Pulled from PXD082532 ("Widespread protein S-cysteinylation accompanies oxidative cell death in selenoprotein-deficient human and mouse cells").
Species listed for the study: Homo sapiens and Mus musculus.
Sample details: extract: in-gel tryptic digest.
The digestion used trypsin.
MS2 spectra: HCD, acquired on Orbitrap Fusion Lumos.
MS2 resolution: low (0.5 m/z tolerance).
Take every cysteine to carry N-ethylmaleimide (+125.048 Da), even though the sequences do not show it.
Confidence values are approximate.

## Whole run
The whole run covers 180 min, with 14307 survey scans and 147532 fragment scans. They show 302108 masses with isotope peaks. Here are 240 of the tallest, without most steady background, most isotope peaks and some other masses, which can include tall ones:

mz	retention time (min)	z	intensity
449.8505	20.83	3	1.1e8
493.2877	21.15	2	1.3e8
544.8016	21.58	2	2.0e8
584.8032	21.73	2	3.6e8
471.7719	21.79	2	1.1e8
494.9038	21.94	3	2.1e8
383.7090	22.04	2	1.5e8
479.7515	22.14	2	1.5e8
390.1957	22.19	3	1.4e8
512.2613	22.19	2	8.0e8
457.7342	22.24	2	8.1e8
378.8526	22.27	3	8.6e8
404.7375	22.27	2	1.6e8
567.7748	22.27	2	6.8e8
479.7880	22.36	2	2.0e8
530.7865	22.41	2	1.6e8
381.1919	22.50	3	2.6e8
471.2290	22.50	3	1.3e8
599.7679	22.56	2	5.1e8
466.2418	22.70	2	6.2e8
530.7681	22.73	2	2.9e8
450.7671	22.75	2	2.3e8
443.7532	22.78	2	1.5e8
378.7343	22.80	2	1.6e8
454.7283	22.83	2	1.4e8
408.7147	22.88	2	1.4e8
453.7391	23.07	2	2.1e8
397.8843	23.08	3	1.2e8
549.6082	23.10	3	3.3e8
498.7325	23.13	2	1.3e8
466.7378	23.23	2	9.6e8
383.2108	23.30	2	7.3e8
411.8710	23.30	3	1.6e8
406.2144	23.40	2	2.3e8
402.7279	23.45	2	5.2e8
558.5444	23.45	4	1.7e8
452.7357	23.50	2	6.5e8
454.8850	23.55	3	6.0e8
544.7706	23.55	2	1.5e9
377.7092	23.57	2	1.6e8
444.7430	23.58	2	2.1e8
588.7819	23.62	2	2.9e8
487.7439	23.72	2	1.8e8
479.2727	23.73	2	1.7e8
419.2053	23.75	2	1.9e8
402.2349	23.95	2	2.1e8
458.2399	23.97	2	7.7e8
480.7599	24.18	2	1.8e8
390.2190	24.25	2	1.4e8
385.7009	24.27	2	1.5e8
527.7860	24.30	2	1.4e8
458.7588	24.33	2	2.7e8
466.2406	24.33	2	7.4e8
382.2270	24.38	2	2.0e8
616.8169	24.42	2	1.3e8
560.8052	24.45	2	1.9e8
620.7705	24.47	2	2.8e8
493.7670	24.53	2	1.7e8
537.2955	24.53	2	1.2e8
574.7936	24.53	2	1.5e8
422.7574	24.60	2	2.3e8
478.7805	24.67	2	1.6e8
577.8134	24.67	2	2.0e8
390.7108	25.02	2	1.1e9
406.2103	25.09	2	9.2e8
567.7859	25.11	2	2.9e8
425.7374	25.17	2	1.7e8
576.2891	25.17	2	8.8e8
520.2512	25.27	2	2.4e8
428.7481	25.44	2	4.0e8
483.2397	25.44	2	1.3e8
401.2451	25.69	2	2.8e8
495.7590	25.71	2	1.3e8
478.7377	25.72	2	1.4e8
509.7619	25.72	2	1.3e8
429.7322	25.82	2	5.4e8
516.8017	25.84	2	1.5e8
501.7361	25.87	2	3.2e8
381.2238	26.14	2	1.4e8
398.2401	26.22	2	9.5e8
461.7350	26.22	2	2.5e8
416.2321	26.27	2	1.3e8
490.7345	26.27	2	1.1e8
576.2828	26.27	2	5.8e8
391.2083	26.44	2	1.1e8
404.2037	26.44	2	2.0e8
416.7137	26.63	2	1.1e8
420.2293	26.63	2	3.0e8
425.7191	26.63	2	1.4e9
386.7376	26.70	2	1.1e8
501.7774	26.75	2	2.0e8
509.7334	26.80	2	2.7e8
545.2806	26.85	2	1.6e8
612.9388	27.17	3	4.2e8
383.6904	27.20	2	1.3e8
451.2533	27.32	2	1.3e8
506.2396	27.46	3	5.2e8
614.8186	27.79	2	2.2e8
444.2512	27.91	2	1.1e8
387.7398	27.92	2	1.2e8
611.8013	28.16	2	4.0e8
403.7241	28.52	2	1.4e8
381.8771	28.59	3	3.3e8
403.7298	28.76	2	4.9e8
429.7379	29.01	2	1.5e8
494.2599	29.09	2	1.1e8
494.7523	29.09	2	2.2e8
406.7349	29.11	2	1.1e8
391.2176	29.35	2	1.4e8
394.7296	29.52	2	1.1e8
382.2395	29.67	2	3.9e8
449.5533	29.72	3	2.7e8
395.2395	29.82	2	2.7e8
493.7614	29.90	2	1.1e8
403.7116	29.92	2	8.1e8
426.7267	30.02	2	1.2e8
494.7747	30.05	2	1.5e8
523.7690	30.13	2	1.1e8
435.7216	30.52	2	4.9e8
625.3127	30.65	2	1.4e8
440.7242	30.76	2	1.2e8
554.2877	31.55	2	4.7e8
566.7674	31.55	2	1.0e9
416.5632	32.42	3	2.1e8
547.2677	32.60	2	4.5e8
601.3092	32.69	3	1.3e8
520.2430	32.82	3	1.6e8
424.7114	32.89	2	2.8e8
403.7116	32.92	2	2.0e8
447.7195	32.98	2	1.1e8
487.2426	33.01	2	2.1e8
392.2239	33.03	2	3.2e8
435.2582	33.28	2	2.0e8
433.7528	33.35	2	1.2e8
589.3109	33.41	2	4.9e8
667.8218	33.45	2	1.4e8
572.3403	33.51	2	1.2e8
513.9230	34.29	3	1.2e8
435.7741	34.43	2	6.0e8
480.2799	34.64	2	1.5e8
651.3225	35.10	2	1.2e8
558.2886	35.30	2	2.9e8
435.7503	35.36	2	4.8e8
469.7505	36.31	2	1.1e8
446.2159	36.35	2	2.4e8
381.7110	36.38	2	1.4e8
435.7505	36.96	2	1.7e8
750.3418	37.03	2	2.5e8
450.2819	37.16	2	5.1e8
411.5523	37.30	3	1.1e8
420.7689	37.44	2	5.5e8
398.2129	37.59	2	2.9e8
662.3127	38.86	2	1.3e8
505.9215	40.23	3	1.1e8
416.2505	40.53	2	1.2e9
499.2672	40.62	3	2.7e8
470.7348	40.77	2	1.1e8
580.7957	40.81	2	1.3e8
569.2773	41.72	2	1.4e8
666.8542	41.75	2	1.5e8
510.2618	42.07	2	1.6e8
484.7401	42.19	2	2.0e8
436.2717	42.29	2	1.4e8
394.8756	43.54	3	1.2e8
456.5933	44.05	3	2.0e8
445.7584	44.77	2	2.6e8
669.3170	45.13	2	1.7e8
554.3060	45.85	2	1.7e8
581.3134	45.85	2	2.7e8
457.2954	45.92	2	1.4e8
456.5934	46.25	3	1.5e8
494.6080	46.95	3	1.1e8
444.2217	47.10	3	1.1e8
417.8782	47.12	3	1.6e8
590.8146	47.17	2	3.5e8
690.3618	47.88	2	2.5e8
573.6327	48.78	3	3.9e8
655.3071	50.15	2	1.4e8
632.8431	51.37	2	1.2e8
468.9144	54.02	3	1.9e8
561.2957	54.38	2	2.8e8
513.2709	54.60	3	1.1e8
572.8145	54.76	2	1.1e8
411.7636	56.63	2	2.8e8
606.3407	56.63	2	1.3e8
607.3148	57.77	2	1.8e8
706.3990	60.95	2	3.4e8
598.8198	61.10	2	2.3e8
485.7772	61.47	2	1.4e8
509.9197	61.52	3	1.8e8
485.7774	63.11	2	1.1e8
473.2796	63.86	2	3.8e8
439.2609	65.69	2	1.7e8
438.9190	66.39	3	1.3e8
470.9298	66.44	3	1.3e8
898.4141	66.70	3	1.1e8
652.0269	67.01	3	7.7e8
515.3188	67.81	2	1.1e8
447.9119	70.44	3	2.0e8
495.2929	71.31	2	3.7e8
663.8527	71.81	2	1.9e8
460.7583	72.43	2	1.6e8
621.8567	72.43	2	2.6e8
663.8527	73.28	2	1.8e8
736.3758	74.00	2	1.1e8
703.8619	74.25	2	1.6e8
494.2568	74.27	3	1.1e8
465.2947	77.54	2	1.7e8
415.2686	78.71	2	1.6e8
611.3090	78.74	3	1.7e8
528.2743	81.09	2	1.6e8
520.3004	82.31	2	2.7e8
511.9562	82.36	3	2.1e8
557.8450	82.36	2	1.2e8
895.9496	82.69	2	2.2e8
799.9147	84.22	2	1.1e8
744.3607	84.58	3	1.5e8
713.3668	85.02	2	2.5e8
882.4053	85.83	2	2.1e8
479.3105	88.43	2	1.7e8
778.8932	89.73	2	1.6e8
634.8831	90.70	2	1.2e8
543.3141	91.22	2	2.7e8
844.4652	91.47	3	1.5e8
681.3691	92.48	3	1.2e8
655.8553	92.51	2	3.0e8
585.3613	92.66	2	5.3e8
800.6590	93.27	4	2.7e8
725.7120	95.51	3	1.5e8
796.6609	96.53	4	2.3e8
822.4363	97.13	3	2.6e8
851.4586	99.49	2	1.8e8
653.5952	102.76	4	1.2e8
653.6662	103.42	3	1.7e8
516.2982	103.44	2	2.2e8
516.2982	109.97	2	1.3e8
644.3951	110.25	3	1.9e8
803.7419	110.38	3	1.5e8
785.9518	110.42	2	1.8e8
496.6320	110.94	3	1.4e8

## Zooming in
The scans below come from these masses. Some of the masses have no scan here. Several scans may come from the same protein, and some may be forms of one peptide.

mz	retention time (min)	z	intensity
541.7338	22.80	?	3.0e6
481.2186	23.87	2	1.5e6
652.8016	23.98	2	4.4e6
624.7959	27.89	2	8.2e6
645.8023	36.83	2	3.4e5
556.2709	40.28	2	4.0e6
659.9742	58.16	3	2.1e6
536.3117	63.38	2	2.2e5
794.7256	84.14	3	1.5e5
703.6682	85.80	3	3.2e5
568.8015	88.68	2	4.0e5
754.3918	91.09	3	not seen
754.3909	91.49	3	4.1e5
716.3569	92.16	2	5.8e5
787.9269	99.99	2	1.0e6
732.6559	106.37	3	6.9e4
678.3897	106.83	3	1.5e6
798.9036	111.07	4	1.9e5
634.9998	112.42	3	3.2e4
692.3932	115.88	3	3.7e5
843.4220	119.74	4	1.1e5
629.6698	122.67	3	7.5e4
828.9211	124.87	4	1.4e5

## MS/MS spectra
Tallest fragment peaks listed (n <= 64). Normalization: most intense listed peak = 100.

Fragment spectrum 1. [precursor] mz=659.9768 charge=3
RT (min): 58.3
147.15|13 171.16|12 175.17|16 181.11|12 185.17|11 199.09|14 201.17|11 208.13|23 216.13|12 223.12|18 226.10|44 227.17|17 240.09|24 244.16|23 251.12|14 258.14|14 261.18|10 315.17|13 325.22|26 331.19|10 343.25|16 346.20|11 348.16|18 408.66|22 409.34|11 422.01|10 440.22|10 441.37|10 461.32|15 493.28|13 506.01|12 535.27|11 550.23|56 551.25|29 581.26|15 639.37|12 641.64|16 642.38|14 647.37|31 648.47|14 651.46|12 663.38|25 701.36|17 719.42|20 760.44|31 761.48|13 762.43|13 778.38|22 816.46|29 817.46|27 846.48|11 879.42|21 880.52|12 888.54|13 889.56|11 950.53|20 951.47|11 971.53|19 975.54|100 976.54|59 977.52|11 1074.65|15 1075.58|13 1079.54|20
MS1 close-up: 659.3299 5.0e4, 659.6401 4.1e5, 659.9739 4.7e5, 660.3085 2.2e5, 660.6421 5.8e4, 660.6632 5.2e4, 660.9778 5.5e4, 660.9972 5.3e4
What each peak is: y1 +R at 175.17 | y3 +GN at 346.20 | y4 +F at 493.28 | y6 +IG at 663.38 | y7 +D at 778.38 | y8 +T at 879.42 | y9 +A at 950.53 | y10 +E at 1079.54 | y12(2+) +PT at 639.37 | b2 +EQ at 258.14 | b6 at 701.36 | b2-H2O at 240.09 | a3 at 343.25 | b4-H2O or y8(2+) at 440.22 | y5 or b10(2+) at 550.23 | y7-H2O or y14(2+) at 760.44 | y8 isotope at 880.52 | y9 isotope at 951.47
Sequences that fit:
1. EQISENPTEATDIGFGNR	99%
Protein: Tyrosine-protein phosphatase non-receptor type 12 (PTPN12, Q05209, Homo sapiens)

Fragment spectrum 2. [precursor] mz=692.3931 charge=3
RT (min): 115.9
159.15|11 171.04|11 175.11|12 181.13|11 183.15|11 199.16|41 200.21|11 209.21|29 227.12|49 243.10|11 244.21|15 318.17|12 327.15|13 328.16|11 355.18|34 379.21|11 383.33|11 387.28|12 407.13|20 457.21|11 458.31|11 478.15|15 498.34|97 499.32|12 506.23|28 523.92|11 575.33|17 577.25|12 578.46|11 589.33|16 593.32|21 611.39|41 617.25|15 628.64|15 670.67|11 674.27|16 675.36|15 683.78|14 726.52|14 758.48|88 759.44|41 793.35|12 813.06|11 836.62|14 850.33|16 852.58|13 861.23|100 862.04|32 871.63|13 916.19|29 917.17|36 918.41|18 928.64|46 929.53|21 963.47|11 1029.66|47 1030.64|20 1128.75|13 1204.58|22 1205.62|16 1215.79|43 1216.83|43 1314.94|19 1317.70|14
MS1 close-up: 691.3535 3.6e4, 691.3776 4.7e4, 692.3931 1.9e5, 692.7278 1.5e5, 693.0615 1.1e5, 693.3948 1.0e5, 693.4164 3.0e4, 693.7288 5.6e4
What each peak is: y1 +R at 175.11 | y4 +PIL at 498.34 | y5 +L at 611.39 | y6 +F at 758.48 | y7 +I at 871.63 | y8 +G at 928.64 | y9 +T at 1029.66 | y10 +V at 1128.75 | y11 +S at 1215.79 | y12 +V at 1314.94 | y13(2+) +H at 726.52 | y16(2+) +PGD at 861.23 | y17(3+) +Q at 617.25 | b2 +(+42.01)-IA at 227.12 | b3 +Q at 355.18 | b10(2+) at 523.92 | b12 +TG at 1204.58 | b13 +I at 1317.70 | y17-H2O(2+) at 916.19 | b2-H2O at 209.21 | a2 at 199.16 | a3 at 327.15 | y4 isotope at 499.32 | y6 isotope at 759.44 | y8 isotope at 929.53 | y9 isotope at 1030.64 | b12 isotope at 1205.62
Sequences that fit:
1. (+42.01)-IAQPGDHVSVTGIFLPILR	75%
Protein: DNA replication licensing factor MCM7 (MCM7, P33993, Homo sapiens), if the peptide is right

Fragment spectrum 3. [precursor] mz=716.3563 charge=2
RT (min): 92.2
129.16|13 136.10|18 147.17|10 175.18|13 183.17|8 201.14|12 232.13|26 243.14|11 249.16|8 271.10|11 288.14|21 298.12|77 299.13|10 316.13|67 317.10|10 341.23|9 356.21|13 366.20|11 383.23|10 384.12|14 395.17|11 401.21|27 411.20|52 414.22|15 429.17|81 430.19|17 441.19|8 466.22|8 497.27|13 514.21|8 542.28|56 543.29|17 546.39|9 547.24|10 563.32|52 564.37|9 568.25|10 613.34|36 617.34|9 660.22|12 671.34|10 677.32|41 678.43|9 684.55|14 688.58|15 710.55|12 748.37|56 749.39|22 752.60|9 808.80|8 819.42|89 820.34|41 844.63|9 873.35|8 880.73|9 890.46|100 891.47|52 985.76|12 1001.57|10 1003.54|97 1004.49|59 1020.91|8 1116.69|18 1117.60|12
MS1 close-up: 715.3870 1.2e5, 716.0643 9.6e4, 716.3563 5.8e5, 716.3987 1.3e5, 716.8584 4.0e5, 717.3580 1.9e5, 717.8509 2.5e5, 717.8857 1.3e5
What each peak is: y1 +R at 175.18 | y2 +G at 232.13 | y3 +Y at 395.17 | y4 +A at 466.22 | y5 +P at 563.32 | y6 +N at 677.32 | y7 +A at 748.37 | y8 +A at 819.42 | y9 +A at 890.46 | y10 +L at 1003.54 | y11 +I at 1116.69 | b2 +CS at 316.13 | b3 +I at 429.17 | b4 +L at 542.28 | b5 +A at 613.34 | y9-NH3 at 873.35 | b2-H2O at 298.12 | b3-H2O at 411.20 | a1 at 201.14 | a2 at 288.14 | a3 at 401.21 | a4 at 514.21 | immonium Y at 136.10 | b3 isotope at 430.19 | b4 isotope at 543.29 | y5 isotope at 564.37 | y6 isotope at 678.43 | y7 isotope at 749.39 | y8 isotope at 820.34 | y9 isotope at 891.47 | y10 isotope at 1004.49 | y11 isotope at 1117.60
Sequences that fit:
1. CSILAAANPAYGR	99%
Protein: DNA replication licensing factor MCM7 (MCM7, P33993, Homo sapiens)

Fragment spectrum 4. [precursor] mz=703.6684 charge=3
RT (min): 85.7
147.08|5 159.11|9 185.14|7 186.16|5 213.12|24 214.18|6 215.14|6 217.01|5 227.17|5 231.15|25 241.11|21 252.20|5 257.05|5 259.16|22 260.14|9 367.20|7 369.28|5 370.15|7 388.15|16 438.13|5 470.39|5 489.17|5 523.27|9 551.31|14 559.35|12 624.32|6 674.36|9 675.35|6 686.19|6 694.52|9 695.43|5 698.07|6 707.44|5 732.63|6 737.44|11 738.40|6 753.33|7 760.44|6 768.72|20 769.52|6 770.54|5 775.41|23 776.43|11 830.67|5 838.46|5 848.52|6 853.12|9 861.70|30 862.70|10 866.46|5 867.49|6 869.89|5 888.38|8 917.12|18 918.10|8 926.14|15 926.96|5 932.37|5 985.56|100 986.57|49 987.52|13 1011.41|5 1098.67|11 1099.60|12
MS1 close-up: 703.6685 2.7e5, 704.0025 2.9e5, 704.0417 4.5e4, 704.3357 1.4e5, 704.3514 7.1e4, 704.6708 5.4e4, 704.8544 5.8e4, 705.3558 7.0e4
What each peak is: y5 at 559.35 | y6 +D at 674.36 | y7 +T at 775.41 | y8 +L at 888.38 | y9 +P at 985.56 | y10 +L at 1098.67 | y14(2+) at 768.72 | y15(2+) +W at 861.70 | y16(2+) +E at 926.14 | b2 +(+42.01)-SE at 259.16 | b3 +E at 388.15 | b8 at 1011.41 | b16(2+) at 932.37 | y4-H2O at 470.39 | y16-H2O(2+) at 917.12 | b2-H2O at 241.11 | b3-H2O at 370.15 | a2 at 231.15 | immonium W at 159.11 | y7 isotope at 776.43 | y9 isotope at 986.57
Sequences that fit:
1. (+42.01)-SEEWADNHLPLTDAELAR	85%
Protein: Perilipin-3 (PLIN3, O60664, Homo sapiens)

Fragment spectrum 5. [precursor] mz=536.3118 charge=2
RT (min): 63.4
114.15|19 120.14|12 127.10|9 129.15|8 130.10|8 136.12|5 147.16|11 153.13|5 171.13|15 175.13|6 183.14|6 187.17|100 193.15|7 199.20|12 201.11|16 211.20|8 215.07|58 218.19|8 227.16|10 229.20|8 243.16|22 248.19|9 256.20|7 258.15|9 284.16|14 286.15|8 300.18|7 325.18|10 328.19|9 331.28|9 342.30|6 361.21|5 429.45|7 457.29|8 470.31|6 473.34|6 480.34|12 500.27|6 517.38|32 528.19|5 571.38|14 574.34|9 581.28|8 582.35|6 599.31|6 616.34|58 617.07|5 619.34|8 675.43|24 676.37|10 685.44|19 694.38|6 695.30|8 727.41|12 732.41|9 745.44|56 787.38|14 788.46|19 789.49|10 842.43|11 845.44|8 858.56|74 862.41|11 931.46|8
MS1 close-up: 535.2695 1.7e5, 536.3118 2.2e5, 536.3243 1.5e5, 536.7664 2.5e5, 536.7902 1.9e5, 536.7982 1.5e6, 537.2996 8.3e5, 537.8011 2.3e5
What each peak is: y1 +R at 175.13 | y4 +LNA at 473.34 | y5 +T at 574.34 | y6 +T at 675.43 | y7 +L at 788.46 | b1 +(+42.01)-A at 114.15 | b2 +G at 171.13 | b3 +I at 284.16 | b6 +LTT at 599.31 | y2-NH3 at 229.20 | y3-H2O at 342.30 | b2-H2O at 153.13 | b5-H2O at 480.34 | b6-H2O at 581.28 | b7-H2O at 694.38 | a3 at 256.20 | a5 at 470.31 | a6 at 571.38 | y6 isotope at 676.37 | y7 isotope at 789.49
Sequences that fit:
1. (+42.01)-AGILTTLNAR	35%
Protein: DNA replication licensing factor MCM7 (MCM7, P33993, Homo sapiens), if the peptide is right

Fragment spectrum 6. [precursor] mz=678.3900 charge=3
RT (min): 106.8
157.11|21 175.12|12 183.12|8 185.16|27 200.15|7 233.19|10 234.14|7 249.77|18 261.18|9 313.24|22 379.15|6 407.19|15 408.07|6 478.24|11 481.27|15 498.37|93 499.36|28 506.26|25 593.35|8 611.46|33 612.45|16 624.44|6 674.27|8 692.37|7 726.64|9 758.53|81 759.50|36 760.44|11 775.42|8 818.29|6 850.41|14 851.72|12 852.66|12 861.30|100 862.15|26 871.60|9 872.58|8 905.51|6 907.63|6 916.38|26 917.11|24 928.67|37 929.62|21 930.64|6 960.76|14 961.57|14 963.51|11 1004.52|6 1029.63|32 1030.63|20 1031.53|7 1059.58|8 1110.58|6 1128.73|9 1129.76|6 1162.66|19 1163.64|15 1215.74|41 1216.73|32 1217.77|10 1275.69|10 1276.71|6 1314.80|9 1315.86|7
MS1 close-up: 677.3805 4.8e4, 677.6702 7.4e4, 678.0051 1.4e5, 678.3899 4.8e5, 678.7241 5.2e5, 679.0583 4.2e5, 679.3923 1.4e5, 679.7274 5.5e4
What each peak is: y1 +R at 175.12 | y4 +PIL at 498.37 | y4(2+) at 249.77 | y5 +L at 611.46 | y6 +F at 758.53 | y7 +I at 871.60 | y8 +G at 928.67 | y9 +T at 1029.63 | y10 +V at 1128.73 | y11 +S at 1215.74 | y12 +V at 1314.80 | y13(2+) +H at 726.64 | y16(2+) +PGD at 861.30 | y18(2+) +AQ at 960.76 | b2 +IA at 185.16 | b3 +Q at 313.24 | b9 at 905.51 | b10 +V at 1004.52 | b12 +TG at 1162.66 | b13 +I at 1275.69 | y4-NH3 at 481.27 | y5-H2O at 593.35 | y4 isotope at 499.36 | y5 isotope at 612.45 | y6 isotope at 759.50 | y8 isotope at 929.62 | y9 isotope at 1030.63 | y10 isotope at 1129.76 | b12 isotope at 1163.64 | y11 isotope at 1216.73 | b13 isotope at 1276.71 | y12 isotope at 1315.86
Sequences that fit:
1. IAQPGDHVSVTGIFLPILR	99%
Protein: DNA replication licensing factor MCM7 (MCM7, P33993, Homo sapiens)

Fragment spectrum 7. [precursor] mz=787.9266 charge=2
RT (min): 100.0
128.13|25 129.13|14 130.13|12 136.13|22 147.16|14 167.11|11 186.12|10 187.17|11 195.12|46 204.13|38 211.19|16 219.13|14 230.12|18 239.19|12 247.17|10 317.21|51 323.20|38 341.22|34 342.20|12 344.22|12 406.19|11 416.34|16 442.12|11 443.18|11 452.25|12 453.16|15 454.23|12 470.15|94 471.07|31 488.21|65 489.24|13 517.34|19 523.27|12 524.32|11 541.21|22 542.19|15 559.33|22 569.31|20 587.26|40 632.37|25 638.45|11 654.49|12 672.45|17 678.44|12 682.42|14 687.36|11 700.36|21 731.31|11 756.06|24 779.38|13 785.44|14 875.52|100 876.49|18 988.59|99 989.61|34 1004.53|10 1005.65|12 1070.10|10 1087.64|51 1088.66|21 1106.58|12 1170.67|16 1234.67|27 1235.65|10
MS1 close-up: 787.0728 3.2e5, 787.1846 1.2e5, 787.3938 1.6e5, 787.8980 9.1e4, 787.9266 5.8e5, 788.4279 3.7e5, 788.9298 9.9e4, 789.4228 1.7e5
What each peak is: y1 +K at 147.16 | y2 +G at 204.13 | y3 +L at 317.21 | y4 +V at 416.34 | y5 +T at 517.34 | y6 +D at 632.37 | y7 +V at 731.31 | y9 +SG at 875.52 | y10 +L at 988.59 | y11 +V at 1087.64 | y12 +M(+15.99) at 1234.67 | b3 +(+42.01)-LGQ at 341.22 | b4 +M(+15.99) at 488.21 | b5 +V at 587.26 | b6 +L at 700.36 | y2-H2O at 186.12 | b2-H2O at 195.12 | b3-H2O at 323.20 | b4-H2O at 470.15 | b5-H2O at 569.31 | a1 at 128.13 | a5 at 559.33 | a6 at 672.45 | b4-H2O isotope at 471.07 | b4 isotope at 489.24 | y9 isotope at 876.49 | y10 isotope at 989.61 | y11 isotope at 1088.66 | y12 isotope at 1235.65
Sequences that fit:
1. (+42.01)-LGQM(+15.99)VLSGVDTVLGK	50%
Protein: Perilipin-3 (PLIN3, O60664, Homo sapiens), if the peptide is right

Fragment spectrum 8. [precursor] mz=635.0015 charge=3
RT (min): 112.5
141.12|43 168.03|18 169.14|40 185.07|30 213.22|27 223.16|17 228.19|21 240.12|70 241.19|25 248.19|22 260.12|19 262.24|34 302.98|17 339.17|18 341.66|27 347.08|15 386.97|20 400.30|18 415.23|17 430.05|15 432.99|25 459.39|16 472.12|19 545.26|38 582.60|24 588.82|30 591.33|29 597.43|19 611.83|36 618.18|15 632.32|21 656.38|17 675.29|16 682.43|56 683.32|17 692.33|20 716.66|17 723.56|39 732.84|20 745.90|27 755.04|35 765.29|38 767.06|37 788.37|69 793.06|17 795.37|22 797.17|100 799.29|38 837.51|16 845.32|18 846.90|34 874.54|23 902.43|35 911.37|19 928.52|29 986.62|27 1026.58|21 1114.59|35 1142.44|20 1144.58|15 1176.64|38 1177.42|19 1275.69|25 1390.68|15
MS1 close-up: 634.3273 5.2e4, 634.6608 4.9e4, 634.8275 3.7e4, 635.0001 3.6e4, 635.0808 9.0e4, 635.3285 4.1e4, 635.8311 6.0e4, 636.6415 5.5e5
What each peak is: y6 at 682.43 | y6(2+) at 341.66 | y7(2+) +M(+15.99) at 415.23 | y10 +SFL at 1176.64 | y10(2+) at 588.82 | y11 +V at 1275.69 | y13(2+) +GL at 723.56 | y14(2+) +F at 797.17 | b2 +AP at 169.14 | b3 +A at 240.12 | y3-NH3 at 400.30 | a2 at 141.12 | y5 or y9(2+) at 545.26 | y6 isotope at 683.32
Sequences that fit:
1. APAAFGLVSFLM(+15.99)HAGLER	99%
Protein: Zinc transporter ZIP9 (SLC39A9, Q9NUM3, Homo sapiens)

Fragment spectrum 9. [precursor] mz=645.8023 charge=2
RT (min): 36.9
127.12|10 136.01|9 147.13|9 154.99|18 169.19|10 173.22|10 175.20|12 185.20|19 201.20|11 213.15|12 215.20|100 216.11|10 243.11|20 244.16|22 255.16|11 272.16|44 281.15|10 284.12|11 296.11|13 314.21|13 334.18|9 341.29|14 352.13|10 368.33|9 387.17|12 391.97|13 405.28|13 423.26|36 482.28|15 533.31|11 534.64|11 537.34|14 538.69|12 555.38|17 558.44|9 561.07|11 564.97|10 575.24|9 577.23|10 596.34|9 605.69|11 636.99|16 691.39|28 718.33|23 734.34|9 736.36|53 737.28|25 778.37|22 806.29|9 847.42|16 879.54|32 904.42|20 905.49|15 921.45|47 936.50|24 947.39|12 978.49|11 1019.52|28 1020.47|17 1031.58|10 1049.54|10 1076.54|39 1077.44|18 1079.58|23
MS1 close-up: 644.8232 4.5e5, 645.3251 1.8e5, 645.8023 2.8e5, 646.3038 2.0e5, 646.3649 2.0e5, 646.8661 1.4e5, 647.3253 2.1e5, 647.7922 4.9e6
What each peak is: y2 +PV at 215.20 | y3 +G at 272.16 | y4 +D at 387.17 | y6 +PA at 555.38 | b2 +(+42.01)-HT at 281.15 | b3 +A at 352.13 | b4 +A at 423.26 | b7 +PTD at 736.36 | b9 +PA at 904.42 | b10 +D at 1019.52 | b11 +G at 1076.54 | y6-H2O at 537.34 | b3-H2O at 334.18 | b4-H2O at 405.28 | b7-H2O at 718.33 | parent-H2O(2+) at 636.99 | b7 isotope at 737.28 | b10 isotope at 1020.47 | b11 isotope at 1077.44
Sequences that fit:
1. (+42.01)-HTAAPTDPADGPV	55%
Protein: Proteolipid protein 2 (PLP2, Q04941, Homo sapiens), if the peptide is right

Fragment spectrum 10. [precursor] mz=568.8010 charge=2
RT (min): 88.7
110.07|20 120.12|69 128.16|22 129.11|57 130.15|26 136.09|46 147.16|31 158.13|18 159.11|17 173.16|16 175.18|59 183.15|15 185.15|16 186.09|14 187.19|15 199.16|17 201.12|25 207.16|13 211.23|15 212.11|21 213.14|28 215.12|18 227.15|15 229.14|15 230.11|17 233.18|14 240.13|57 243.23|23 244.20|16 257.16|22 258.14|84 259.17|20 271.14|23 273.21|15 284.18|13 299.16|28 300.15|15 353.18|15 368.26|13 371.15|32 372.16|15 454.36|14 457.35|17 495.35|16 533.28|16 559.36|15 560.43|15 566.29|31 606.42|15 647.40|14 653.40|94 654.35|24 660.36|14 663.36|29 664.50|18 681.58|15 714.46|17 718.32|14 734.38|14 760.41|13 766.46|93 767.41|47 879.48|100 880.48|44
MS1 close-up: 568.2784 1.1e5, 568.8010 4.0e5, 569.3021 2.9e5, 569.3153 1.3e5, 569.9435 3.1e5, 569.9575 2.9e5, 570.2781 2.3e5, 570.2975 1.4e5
What each peak is: y1 +R at 175.18 | y4 +YID at 566.29 | y5 +S at 653.40 | y6 +L at 766.46 | y7 +L at 879.48 | b2 +(+42.01)-SQ at 258.14 | b3 +L at 371.15 | b6 +LSY at 734.38 | y1-NH3 at 158.13 | b2-H2O at 240.13 | b3-H2O at 353.18 | a2 at 230.11 | immonium Y at 136.09 | y5 isotope at 654.35 | y6 isotope at 767.41 | y7 isotope at 880.48
Sequences that fit:
1. (+42.01)-SQLLSYIDR	80%
Protein: DNA replication licensing factor MCM7 (MCM7, P33993, Homo sapiens), if the peptide is right

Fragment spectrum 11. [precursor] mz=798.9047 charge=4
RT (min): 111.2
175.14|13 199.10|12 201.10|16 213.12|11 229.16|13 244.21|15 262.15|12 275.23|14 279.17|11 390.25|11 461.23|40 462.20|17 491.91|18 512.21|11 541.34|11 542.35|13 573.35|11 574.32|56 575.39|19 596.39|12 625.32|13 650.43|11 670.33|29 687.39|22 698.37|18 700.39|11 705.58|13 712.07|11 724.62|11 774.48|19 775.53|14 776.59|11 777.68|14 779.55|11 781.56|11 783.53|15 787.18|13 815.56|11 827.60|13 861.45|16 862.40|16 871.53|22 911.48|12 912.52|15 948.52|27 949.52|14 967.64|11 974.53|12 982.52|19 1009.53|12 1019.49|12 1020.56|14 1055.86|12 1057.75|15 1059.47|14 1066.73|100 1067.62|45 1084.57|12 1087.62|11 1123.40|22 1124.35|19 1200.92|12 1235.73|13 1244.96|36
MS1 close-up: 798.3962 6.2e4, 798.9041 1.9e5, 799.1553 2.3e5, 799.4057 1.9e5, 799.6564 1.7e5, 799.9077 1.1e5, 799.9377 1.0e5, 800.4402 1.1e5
What each peak is: y1 +R at 175.14 | y2 +S at 262.15 | y3 +Q at 390.25 | y4 +A at 461.23 | y5 +L at 574.32 | y6 +I at 687.39 | y7 +S at 774.48 | y8 +S at 861.45 | y9 +S at 948.52 | y19(2+) at 1055.86 | b1 +(+42.01)-R at 199.10 | b5 at 670.33 | b6 +L at 783.53 | b7 +Q at 911.48 | b8 +A at 982.52 | b8(2+) at 491.91 | b9(2+) +T at 542.35 | b15(2+) at 871.53 | b18(2+) +FQD at 1066.73 | b19(2+) +L at 1123.40 | b22-H2O(2+) or b22-NH3(2+) at 1244.96 | y4 isotope at 462.20 | y5 isotope at 575.39 | y9 isotope at 949.52
Sequences that fit:
1. (+42.01)-RQVEDLQATFSSIHSFQDLSSSILAQSR	75%
Protein: Perilipin-3 (PLIN3, O60664, Homo sapiens), if the peptide is right

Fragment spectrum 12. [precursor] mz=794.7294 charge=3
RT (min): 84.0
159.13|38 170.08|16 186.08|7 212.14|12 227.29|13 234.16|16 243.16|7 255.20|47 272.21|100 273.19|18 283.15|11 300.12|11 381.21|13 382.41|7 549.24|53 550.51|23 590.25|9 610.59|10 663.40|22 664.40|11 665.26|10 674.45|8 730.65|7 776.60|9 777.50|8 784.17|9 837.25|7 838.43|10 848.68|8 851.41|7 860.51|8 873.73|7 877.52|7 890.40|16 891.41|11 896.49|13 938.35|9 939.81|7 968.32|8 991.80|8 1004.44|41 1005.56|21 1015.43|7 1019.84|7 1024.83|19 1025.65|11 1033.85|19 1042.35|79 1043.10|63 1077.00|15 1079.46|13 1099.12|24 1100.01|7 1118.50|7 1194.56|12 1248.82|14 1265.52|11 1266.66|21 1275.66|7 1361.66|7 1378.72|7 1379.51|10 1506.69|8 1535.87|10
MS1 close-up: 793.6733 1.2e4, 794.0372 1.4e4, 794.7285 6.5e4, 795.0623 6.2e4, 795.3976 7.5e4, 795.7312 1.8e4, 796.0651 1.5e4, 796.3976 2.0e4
What each peak is: y2 +SK at 234.16 | y3 +F at 381.21 | y5 +PA at 549.24 | y6 +N at 663.40 | y7 +L at 776.60 | y8 +N at 890.40 | y9 +N at 1004.44 | y15(2+) at 838.43 | y18(2+) +EYD at 1042.35 | b2 +WI at 300.12 | b9 at 1194.56 | b10 +A at 1265.52 | b11 +I at 1378.72 | b14(2+) +NNL at 860.51 | b19(2+) at 1118.50 | y10-H2O(2+) at 550.51 | b11-NH3 at 1361.66 | b14-H2O(2+) at 851.41 | a2 at 272.21 | immonium W at 159.13 | y6 isotope at 664.40 | y8 isotope at 891.41 | y9 isotope at 1005.56
Sequences that fit:
1. WIEYDRTETAINNLNPAFSK	99%
Protein: Copine-2 (CPNE2, Q96FN4, Homo sapiens)

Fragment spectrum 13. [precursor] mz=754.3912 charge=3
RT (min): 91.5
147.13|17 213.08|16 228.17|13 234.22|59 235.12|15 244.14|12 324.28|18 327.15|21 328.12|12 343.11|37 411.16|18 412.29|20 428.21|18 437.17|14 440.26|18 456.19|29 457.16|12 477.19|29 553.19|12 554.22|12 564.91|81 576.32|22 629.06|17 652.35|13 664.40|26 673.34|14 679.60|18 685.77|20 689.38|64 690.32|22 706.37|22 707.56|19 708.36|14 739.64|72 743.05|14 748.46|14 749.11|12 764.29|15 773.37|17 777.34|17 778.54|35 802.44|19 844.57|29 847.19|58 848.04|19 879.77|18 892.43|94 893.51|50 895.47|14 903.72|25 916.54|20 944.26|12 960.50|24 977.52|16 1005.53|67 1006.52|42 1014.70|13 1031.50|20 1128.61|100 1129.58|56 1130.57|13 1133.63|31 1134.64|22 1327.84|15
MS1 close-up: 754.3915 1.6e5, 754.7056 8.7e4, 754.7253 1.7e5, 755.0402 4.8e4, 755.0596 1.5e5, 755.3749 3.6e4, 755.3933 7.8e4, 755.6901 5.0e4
What each peak is: y1 +K at 147.13 | y2 +S at 234.22 | y4 +NE at 477.19 | y5 +V at 576.32 | y6 +L at 689.38 | y7 +I at 802.44 | y8 +N at 916.54 | y9 +D at 1031.50 | y10 +P at 1128.61 | y10(2+) at 564.91 | y11(2+) +K at 629.06 | y12(2+) +I at 685.77 | y13(2+) +D at 743.05 | y14(2+) +A at 778.54 | y15(2+) +H at 847.19 | y16(2+) +L at 903.72 | y17(2+) +I at 960.50 | b2 +CN at 343.11 | b3 +I at 456.19 | b5 +LH at 706.37 | b6 +A at 777.34 | b7 +D at 892.43 | b8 +I at 1005.53 | b9 +K at 1133.63 | b10(3+) +P at 411.16 | b11(2+) +D at 673.34 | b17(2+) at 1014.70 | b11-H2O(2+) at 664.40 | a3 at 428.21 | a8 at 977.52 | parent-H2O(3+) at 748.46 | b3 isotope at 457.16 | y6 isotope at 690.32 | b7 isotope at 893.51 | b8 isotope at 1006.52 | y10 isotope at 1129.58 | b9 isotope at 1134.64
Sequences that fit:
1. CNILHADIKPDNILVNESK	99%
Protein: Serine/threonine-protein kinase PRP4 homolog (PRP4K, Q13523, Homo sapiens)

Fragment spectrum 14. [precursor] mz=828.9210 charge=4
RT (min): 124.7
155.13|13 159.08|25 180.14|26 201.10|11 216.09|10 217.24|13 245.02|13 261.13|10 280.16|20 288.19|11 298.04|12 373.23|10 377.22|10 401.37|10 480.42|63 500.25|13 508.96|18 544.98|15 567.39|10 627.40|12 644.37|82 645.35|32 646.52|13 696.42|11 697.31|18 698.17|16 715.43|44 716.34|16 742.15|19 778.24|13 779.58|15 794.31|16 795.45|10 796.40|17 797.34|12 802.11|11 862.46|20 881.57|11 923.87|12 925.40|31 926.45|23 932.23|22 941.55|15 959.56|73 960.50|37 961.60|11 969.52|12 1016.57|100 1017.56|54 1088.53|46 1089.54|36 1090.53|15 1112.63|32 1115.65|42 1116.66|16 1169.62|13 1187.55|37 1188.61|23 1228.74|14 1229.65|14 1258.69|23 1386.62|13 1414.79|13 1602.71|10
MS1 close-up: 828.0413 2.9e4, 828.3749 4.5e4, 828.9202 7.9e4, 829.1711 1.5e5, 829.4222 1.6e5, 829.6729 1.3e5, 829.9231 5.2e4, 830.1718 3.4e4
What each peak is: y3 +TEK at 377.22 | y6 +PGI at 644.37 | y7 +A at 715.43 | y8 +F at 862.46 | y9 +P at 959.56 | y9(2+) at 480.42 | y10 +G at 1016.57 | y10(2+) at 508.96 | y11 +V at 1115.65 | y12 +L at 1228.74 | y13 +W at 1414.79 | b2 +EA at 201.10 | b6 at 697.31 | b7 +V at 796.40 | b8 +E at 925.40 | b9 +Y at 1088.53 | b9(2+) at 544.98 | b10 +V at 1187.55 | b11 +A at 1258.69 | b12 +Q at 1386.62 | y6-NH3 at 627.40 | immonium W at 159.08 | y6 isotope at 645.35 | y7 isotope at 716.34 | b8 isotope at 926.45 | y9 isotope at 960.50 | y10 isotope at 1017.56 | b9 isotope at 1089.54 | y11 isotope at 1116.66 | b10 isotope at 1188.61
Sequences that fit:
1. EALDHMVEYVAQNTPVTWLVGPFAPGITEK	99%
Protein: Perilipin-3 (PLIN3, O60664, Homo sapiens)

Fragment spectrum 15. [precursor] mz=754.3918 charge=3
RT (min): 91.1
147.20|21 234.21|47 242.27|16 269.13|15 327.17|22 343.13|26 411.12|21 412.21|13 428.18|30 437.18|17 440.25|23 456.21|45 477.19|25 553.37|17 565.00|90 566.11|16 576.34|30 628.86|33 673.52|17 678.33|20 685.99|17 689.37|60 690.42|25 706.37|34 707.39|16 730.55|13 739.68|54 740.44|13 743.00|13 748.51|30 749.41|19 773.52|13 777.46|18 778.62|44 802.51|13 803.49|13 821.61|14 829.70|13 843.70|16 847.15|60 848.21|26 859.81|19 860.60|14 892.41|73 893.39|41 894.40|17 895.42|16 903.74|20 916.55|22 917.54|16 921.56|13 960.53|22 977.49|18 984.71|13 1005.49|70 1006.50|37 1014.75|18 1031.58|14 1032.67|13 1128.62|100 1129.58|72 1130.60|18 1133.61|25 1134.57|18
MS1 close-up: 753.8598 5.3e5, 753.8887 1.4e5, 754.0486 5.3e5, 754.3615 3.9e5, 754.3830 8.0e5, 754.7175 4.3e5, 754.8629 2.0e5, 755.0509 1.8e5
Same precursor as scan 13 and at about the same time. Recurring here: that scan's y10, y10(2+), y11(2+), y13(2+), y14(2+), y15(2+), y16(2+) and y17(2+).
What each peak is: y1 +K at 147.20 | y2 +S at 234.21 | y4 +NE at 477.19 | y5 +V at 576.34 | y6 +L at 689.37 | y7 +I at 802.51 | y8 +N at 916.55 | y9 +D at 1031.58 | y10 +P at 1128.62 | y10(2+) at 565.00 | y11(2+) +K at 628.86 | y13(2+) +DI at 743.00 | y14(2+) +A at 778.62 | y15(2+) +H at 847.15 | y16(2+) +L at 903.74 | y17(2+) +I at 960.53 | b2 +CN at 343.13 | b3 +I at 456.21 | b5 +LH at 706.37 | b6 +A at 777.46 | b7 +D at 892.41 | b8 +I at 1005.49 | b9 +K at 1133.61 | b11(2+) +PD at 673.52 | b12(2+) +N at 730.55 | b14(2+) +IL at 843.70 | b17(2+) +VNE at 1014.75 | a3 at 428.18 | a8 at 977.49 | parent-H2O(3+) at 748.51 | y6 isotope at 690.42 | b5 isotope at 707.39 | b7 isotope at 893.39 | y8 isotope at 917.54 | b8 isotope at 1006.50 | y10 isotope at 1129.58 | b9 isotope at 1134.57
Sequences that fit:
1. CNILHADIKPDNILVNESK	99%
Protein: Serine/threonine-protein kinase PRP4 homolog (PRP4K, Q13523, Homo sapiens)

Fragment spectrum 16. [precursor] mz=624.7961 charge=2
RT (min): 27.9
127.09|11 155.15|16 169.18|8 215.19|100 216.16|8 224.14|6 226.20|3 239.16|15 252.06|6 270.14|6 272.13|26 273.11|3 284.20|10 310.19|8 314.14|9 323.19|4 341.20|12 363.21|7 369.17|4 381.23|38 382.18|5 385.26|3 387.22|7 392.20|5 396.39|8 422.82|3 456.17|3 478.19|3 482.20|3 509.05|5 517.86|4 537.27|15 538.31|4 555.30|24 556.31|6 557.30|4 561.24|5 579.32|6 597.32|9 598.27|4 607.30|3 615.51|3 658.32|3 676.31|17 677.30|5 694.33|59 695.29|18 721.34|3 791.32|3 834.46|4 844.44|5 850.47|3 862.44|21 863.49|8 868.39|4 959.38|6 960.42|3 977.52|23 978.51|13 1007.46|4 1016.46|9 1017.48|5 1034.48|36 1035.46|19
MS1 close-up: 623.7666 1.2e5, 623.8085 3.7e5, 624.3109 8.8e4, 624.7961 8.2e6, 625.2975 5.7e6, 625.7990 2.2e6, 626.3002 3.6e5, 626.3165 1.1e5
What each peak is: y2 +PV at 215.19 | y3 +G at 272.13 | y4 +D at 387.22 | y6 +PA at 555.30 | y9 +PTD at 868.39 | b2 +HT at 239.16 | b3 +A at 310.19 | b4 +A at 381.23 | b5 +P at 478.19 | b6 +T at 579.32 | b7 +D at 694.33 | b8 +P at 791.32 | b9 +A at 862.44 | b10 +D at 977.52 | b11 +G at 1034.48 | y4-H2O at 369.17 | y6-H2O at 537.27 | y9-H2O at 850.47 | b4-H2O at 363.21 | b6-H2O at 561.24 | b7-H2O at 676.31 | b9-H2O at 844.44 | b10-H2O at 959.38 | b11-H2O at 1016.46 | a9 at 834.46 | b4 isotope at 382.18 | y6-H2O isotope at 538.31 | y6 isotope at 556.31 | b7-H2O isotope at 677.30 | b7 isotope at 695.29 | b9 isotope at 863.49 | b10-H2O isotope at 960.42 | b10 isotope at 978.51 | b11-H2O isotope at 1017.48 | b11 isotope at 1035.46
Sequences that fit:
1. HTAAPTDPADGPV	99%
Protein: Proteolipid protein 2 (PLP2, Q04941, Homo sapiens)

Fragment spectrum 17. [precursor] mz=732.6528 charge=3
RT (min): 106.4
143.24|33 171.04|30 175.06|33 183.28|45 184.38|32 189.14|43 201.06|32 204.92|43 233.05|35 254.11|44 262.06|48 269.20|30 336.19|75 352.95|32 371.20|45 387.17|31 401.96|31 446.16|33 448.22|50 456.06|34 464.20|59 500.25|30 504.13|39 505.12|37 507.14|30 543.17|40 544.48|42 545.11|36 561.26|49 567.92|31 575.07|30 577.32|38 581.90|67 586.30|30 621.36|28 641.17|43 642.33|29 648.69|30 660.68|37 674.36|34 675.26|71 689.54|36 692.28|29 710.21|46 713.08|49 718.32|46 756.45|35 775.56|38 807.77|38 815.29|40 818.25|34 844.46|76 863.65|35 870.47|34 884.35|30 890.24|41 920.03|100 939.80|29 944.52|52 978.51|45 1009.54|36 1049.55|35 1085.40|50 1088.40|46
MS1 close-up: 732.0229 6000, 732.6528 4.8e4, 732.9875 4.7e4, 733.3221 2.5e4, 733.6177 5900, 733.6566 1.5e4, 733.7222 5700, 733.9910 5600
What each peak is: y2 +GI at 189.14 | y3 +M(+15.99) at 336.19 | y4 +Q at 464.20 | y5 +I at 577.32 | y6 +D at 692.28 | b5 at 446.16 | b6 +D at 561.26 | b10 at 1009.54 | y2-H2O at 171.04
Sequences that fit:
1. ETASGDVDSFYNFADIQM(+15.99)GI	99%
Protein: Protein XRP2 (RP2, O75695, Homo sapiens)

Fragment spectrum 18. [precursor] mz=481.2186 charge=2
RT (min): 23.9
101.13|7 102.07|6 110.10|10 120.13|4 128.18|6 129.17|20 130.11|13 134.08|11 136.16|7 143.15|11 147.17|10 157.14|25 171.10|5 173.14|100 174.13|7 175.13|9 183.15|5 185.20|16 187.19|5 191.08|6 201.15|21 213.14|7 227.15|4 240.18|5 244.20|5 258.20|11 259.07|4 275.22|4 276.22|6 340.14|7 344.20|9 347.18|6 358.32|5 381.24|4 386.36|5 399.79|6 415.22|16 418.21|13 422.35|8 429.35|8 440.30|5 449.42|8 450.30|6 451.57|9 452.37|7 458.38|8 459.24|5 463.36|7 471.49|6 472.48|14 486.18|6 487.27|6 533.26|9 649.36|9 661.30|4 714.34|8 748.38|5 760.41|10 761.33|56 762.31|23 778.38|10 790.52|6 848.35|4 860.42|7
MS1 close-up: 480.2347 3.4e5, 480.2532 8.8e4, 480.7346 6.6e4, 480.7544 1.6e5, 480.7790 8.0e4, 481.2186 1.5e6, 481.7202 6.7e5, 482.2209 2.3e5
What each peak is: y1 +K at 147.17 | y2 +E at 276.22 | y3 +A at 347.18 | y4 +A at 418.21 | y5 +D at 533.26 | y6 +C at 761.33 | y6(2+) at 381.24 | y7 +V at 860.42 | b2 +TV at 201.15 | y1-H2O at 129.17 | b2-H2O at 183.15 | a2 at 173.14 | y2-H2O or y5-H2O(2+) at 258.20 | parent-H2O(2+) at 472.48 | y6 isotope at 762.31
Sequences that fit:
1. TVCDAAEK	99%
Protein: Perilipin-3 (PLIN3, O60664, Homo sapiens)

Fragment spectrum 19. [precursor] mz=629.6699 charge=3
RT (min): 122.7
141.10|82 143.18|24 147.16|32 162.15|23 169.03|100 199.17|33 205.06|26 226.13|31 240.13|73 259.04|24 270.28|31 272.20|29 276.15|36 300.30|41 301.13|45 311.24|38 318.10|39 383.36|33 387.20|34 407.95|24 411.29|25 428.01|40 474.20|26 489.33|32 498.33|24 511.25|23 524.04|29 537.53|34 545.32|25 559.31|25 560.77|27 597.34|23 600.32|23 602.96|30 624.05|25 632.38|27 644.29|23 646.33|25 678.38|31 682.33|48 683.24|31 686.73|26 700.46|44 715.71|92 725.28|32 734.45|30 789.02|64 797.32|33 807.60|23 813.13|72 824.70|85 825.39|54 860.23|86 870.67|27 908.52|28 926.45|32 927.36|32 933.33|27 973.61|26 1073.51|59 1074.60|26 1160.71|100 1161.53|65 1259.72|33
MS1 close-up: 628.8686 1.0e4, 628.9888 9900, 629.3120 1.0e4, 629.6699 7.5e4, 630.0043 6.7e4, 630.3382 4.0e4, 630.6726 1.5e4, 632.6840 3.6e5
Against scan 8, this peptide measures about 15.99 Da lighter. The peaks in common include scan 8's b2, b3 and y6. Moved by the same mass, divided by the ion's charge: that scan's y10 to 1160.71, y11 to 1259.72, y13(2+) to 715.71, y14(2+) to 789.02.
What each peak is: y4 at 474.20 | y5 +A at 545.32 | y6 +H at 682.33 | y8 +LM at 926.45 | y9 +F at 1073.51 | y9(2+) at 537.53 | y10 +S at 1160.71 | y11 +V at 1259.72 | y12(2+) +L at 686.73 | y13(2+) +G at 715.71 | y14(2+) +F at 789.02 | y15(2+) +A at 824.70 | y16(2+) +A at 860.23 | b2 +AP at 169.03 | b3 +A at 240.13 | b4 +A at 311.24 | b9(2+) at 407.95 | a2 at 141.10 | y17(2+) or y8-H2O at 908.52 | parent-H2O(3+) at 624.05 | y10 isotope at 1161.53
Sequences that fit:
1. APAAFGLVSFLMHAGLER	99%
Protein: Zinc transporter ZIP9 (SLC39A9, Q9NUM3, Homo sapiens)

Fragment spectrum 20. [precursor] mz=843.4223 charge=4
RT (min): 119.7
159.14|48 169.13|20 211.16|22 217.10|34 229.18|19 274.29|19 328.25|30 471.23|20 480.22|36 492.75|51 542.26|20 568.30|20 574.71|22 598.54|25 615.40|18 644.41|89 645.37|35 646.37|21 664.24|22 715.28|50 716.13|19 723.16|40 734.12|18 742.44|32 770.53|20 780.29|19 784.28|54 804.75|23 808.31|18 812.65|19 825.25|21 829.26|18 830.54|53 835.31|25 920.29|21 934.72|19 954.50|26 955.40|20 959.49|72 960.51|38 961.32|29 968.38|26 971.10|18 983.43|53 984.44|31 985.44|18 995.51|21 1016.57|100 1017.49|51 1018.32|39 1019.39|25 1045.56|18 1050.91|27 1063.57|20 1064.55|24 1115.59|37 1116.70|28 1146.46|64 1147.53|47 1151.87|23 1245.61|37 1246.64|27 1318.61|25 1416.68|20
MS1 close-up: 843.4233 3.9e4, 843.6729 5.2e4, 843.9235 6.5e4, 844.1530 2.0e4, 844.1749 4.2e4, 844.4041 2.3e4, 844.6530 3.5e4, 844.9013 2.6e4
What each peak is: -
Sequences that fit: unidentified

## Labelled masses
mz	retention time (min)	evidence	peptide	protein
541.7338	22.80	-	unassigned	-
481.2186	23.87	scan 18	TVCDAAEK	PLIN3
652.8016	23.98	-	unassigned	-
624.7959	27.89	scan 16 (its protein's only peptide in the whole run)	HTAAPTDPADGPV	PLP2 (rests on one peptide)
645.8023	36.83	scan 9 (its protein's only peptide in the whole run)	(+42.01)-HTAAPTDPADGPV (uncertain)	PLP2, if the peptide is right (rests on one peptide)
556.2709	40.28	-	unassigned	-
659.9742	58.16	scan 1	EQISENPTEATDIGFGNR	PTPN12
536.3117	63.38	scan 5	(+42.01)-AGILTTLNAR (only a guess)	MCM7, if the peptide is right
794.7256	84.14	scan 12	WIEYDRTETAINNLNPAFSK	CPNE2
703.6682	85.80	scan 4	(+42.01)-SEEWADNHLPLTDAELAR	PLIN3
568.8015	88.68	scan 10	(+42.01)-SQLLSYIDR (uncertain)	MCM7, if the peptide is right
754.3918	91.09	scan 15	CNILHADIKPDNILVNESK	PRP4K
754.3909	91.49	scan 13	CNILHADIKPDNILVNESK	PRP4K
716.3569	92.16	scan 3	CSILAAANPAYGR	MCM7
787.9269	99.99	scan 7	(+42.01)-LGQM(+15.99)VLSGVDTVLGK (only a guess)	PLIN3, if the peptide is right
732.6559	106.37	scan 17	ETASGDVDSFYNFADIQM(+15.99)GI	RP2
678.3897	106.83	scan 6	IAQPGDHVSVTGIFLPILR	MCM7
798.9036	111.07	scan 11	(+42.01)-RQVEDLQATFSSIHSFQDLSSSILAQSR (uncertain)	PLIN3, if the peptide is right
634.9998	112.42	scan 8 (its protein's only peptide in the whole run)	APAAFGLVSFLM(+15.99)HAGLER	SLC39A9 (rests on one peptide)
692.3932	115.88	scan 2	(+42.01)-IAQPGDHVSVTGIFLPILR (uncertain)	MCM7, if the peptide is right
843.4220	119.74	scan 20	unassigned	-
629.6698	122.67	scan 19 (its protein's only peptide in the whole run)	APAAFGLVSFLMHAGLER	SLC39A9 (rests on one peptide)
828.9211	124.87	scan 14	EALDHMVEYVAQNTPVTWLVGPFAPGITEK	PLIN3

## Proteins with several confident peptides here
- Scans 3 and 6: 2 peptides of DNA replication licensing factor MCM7 (MCM7, P33993, Homo sapiens). These scans cover residues 264-282 and 482-494 of its 719 residues. Scans 2, 5 and 10 may belong here too.
- Scans 4, 14 and 18: 3 peptides of Perilipin-3 (PLIN3, O60664, Homo sapiens). These scans cover residues 58-65, 196-213 and 399-428 of its 434 residues. Scans 7 and 11 may belong here too.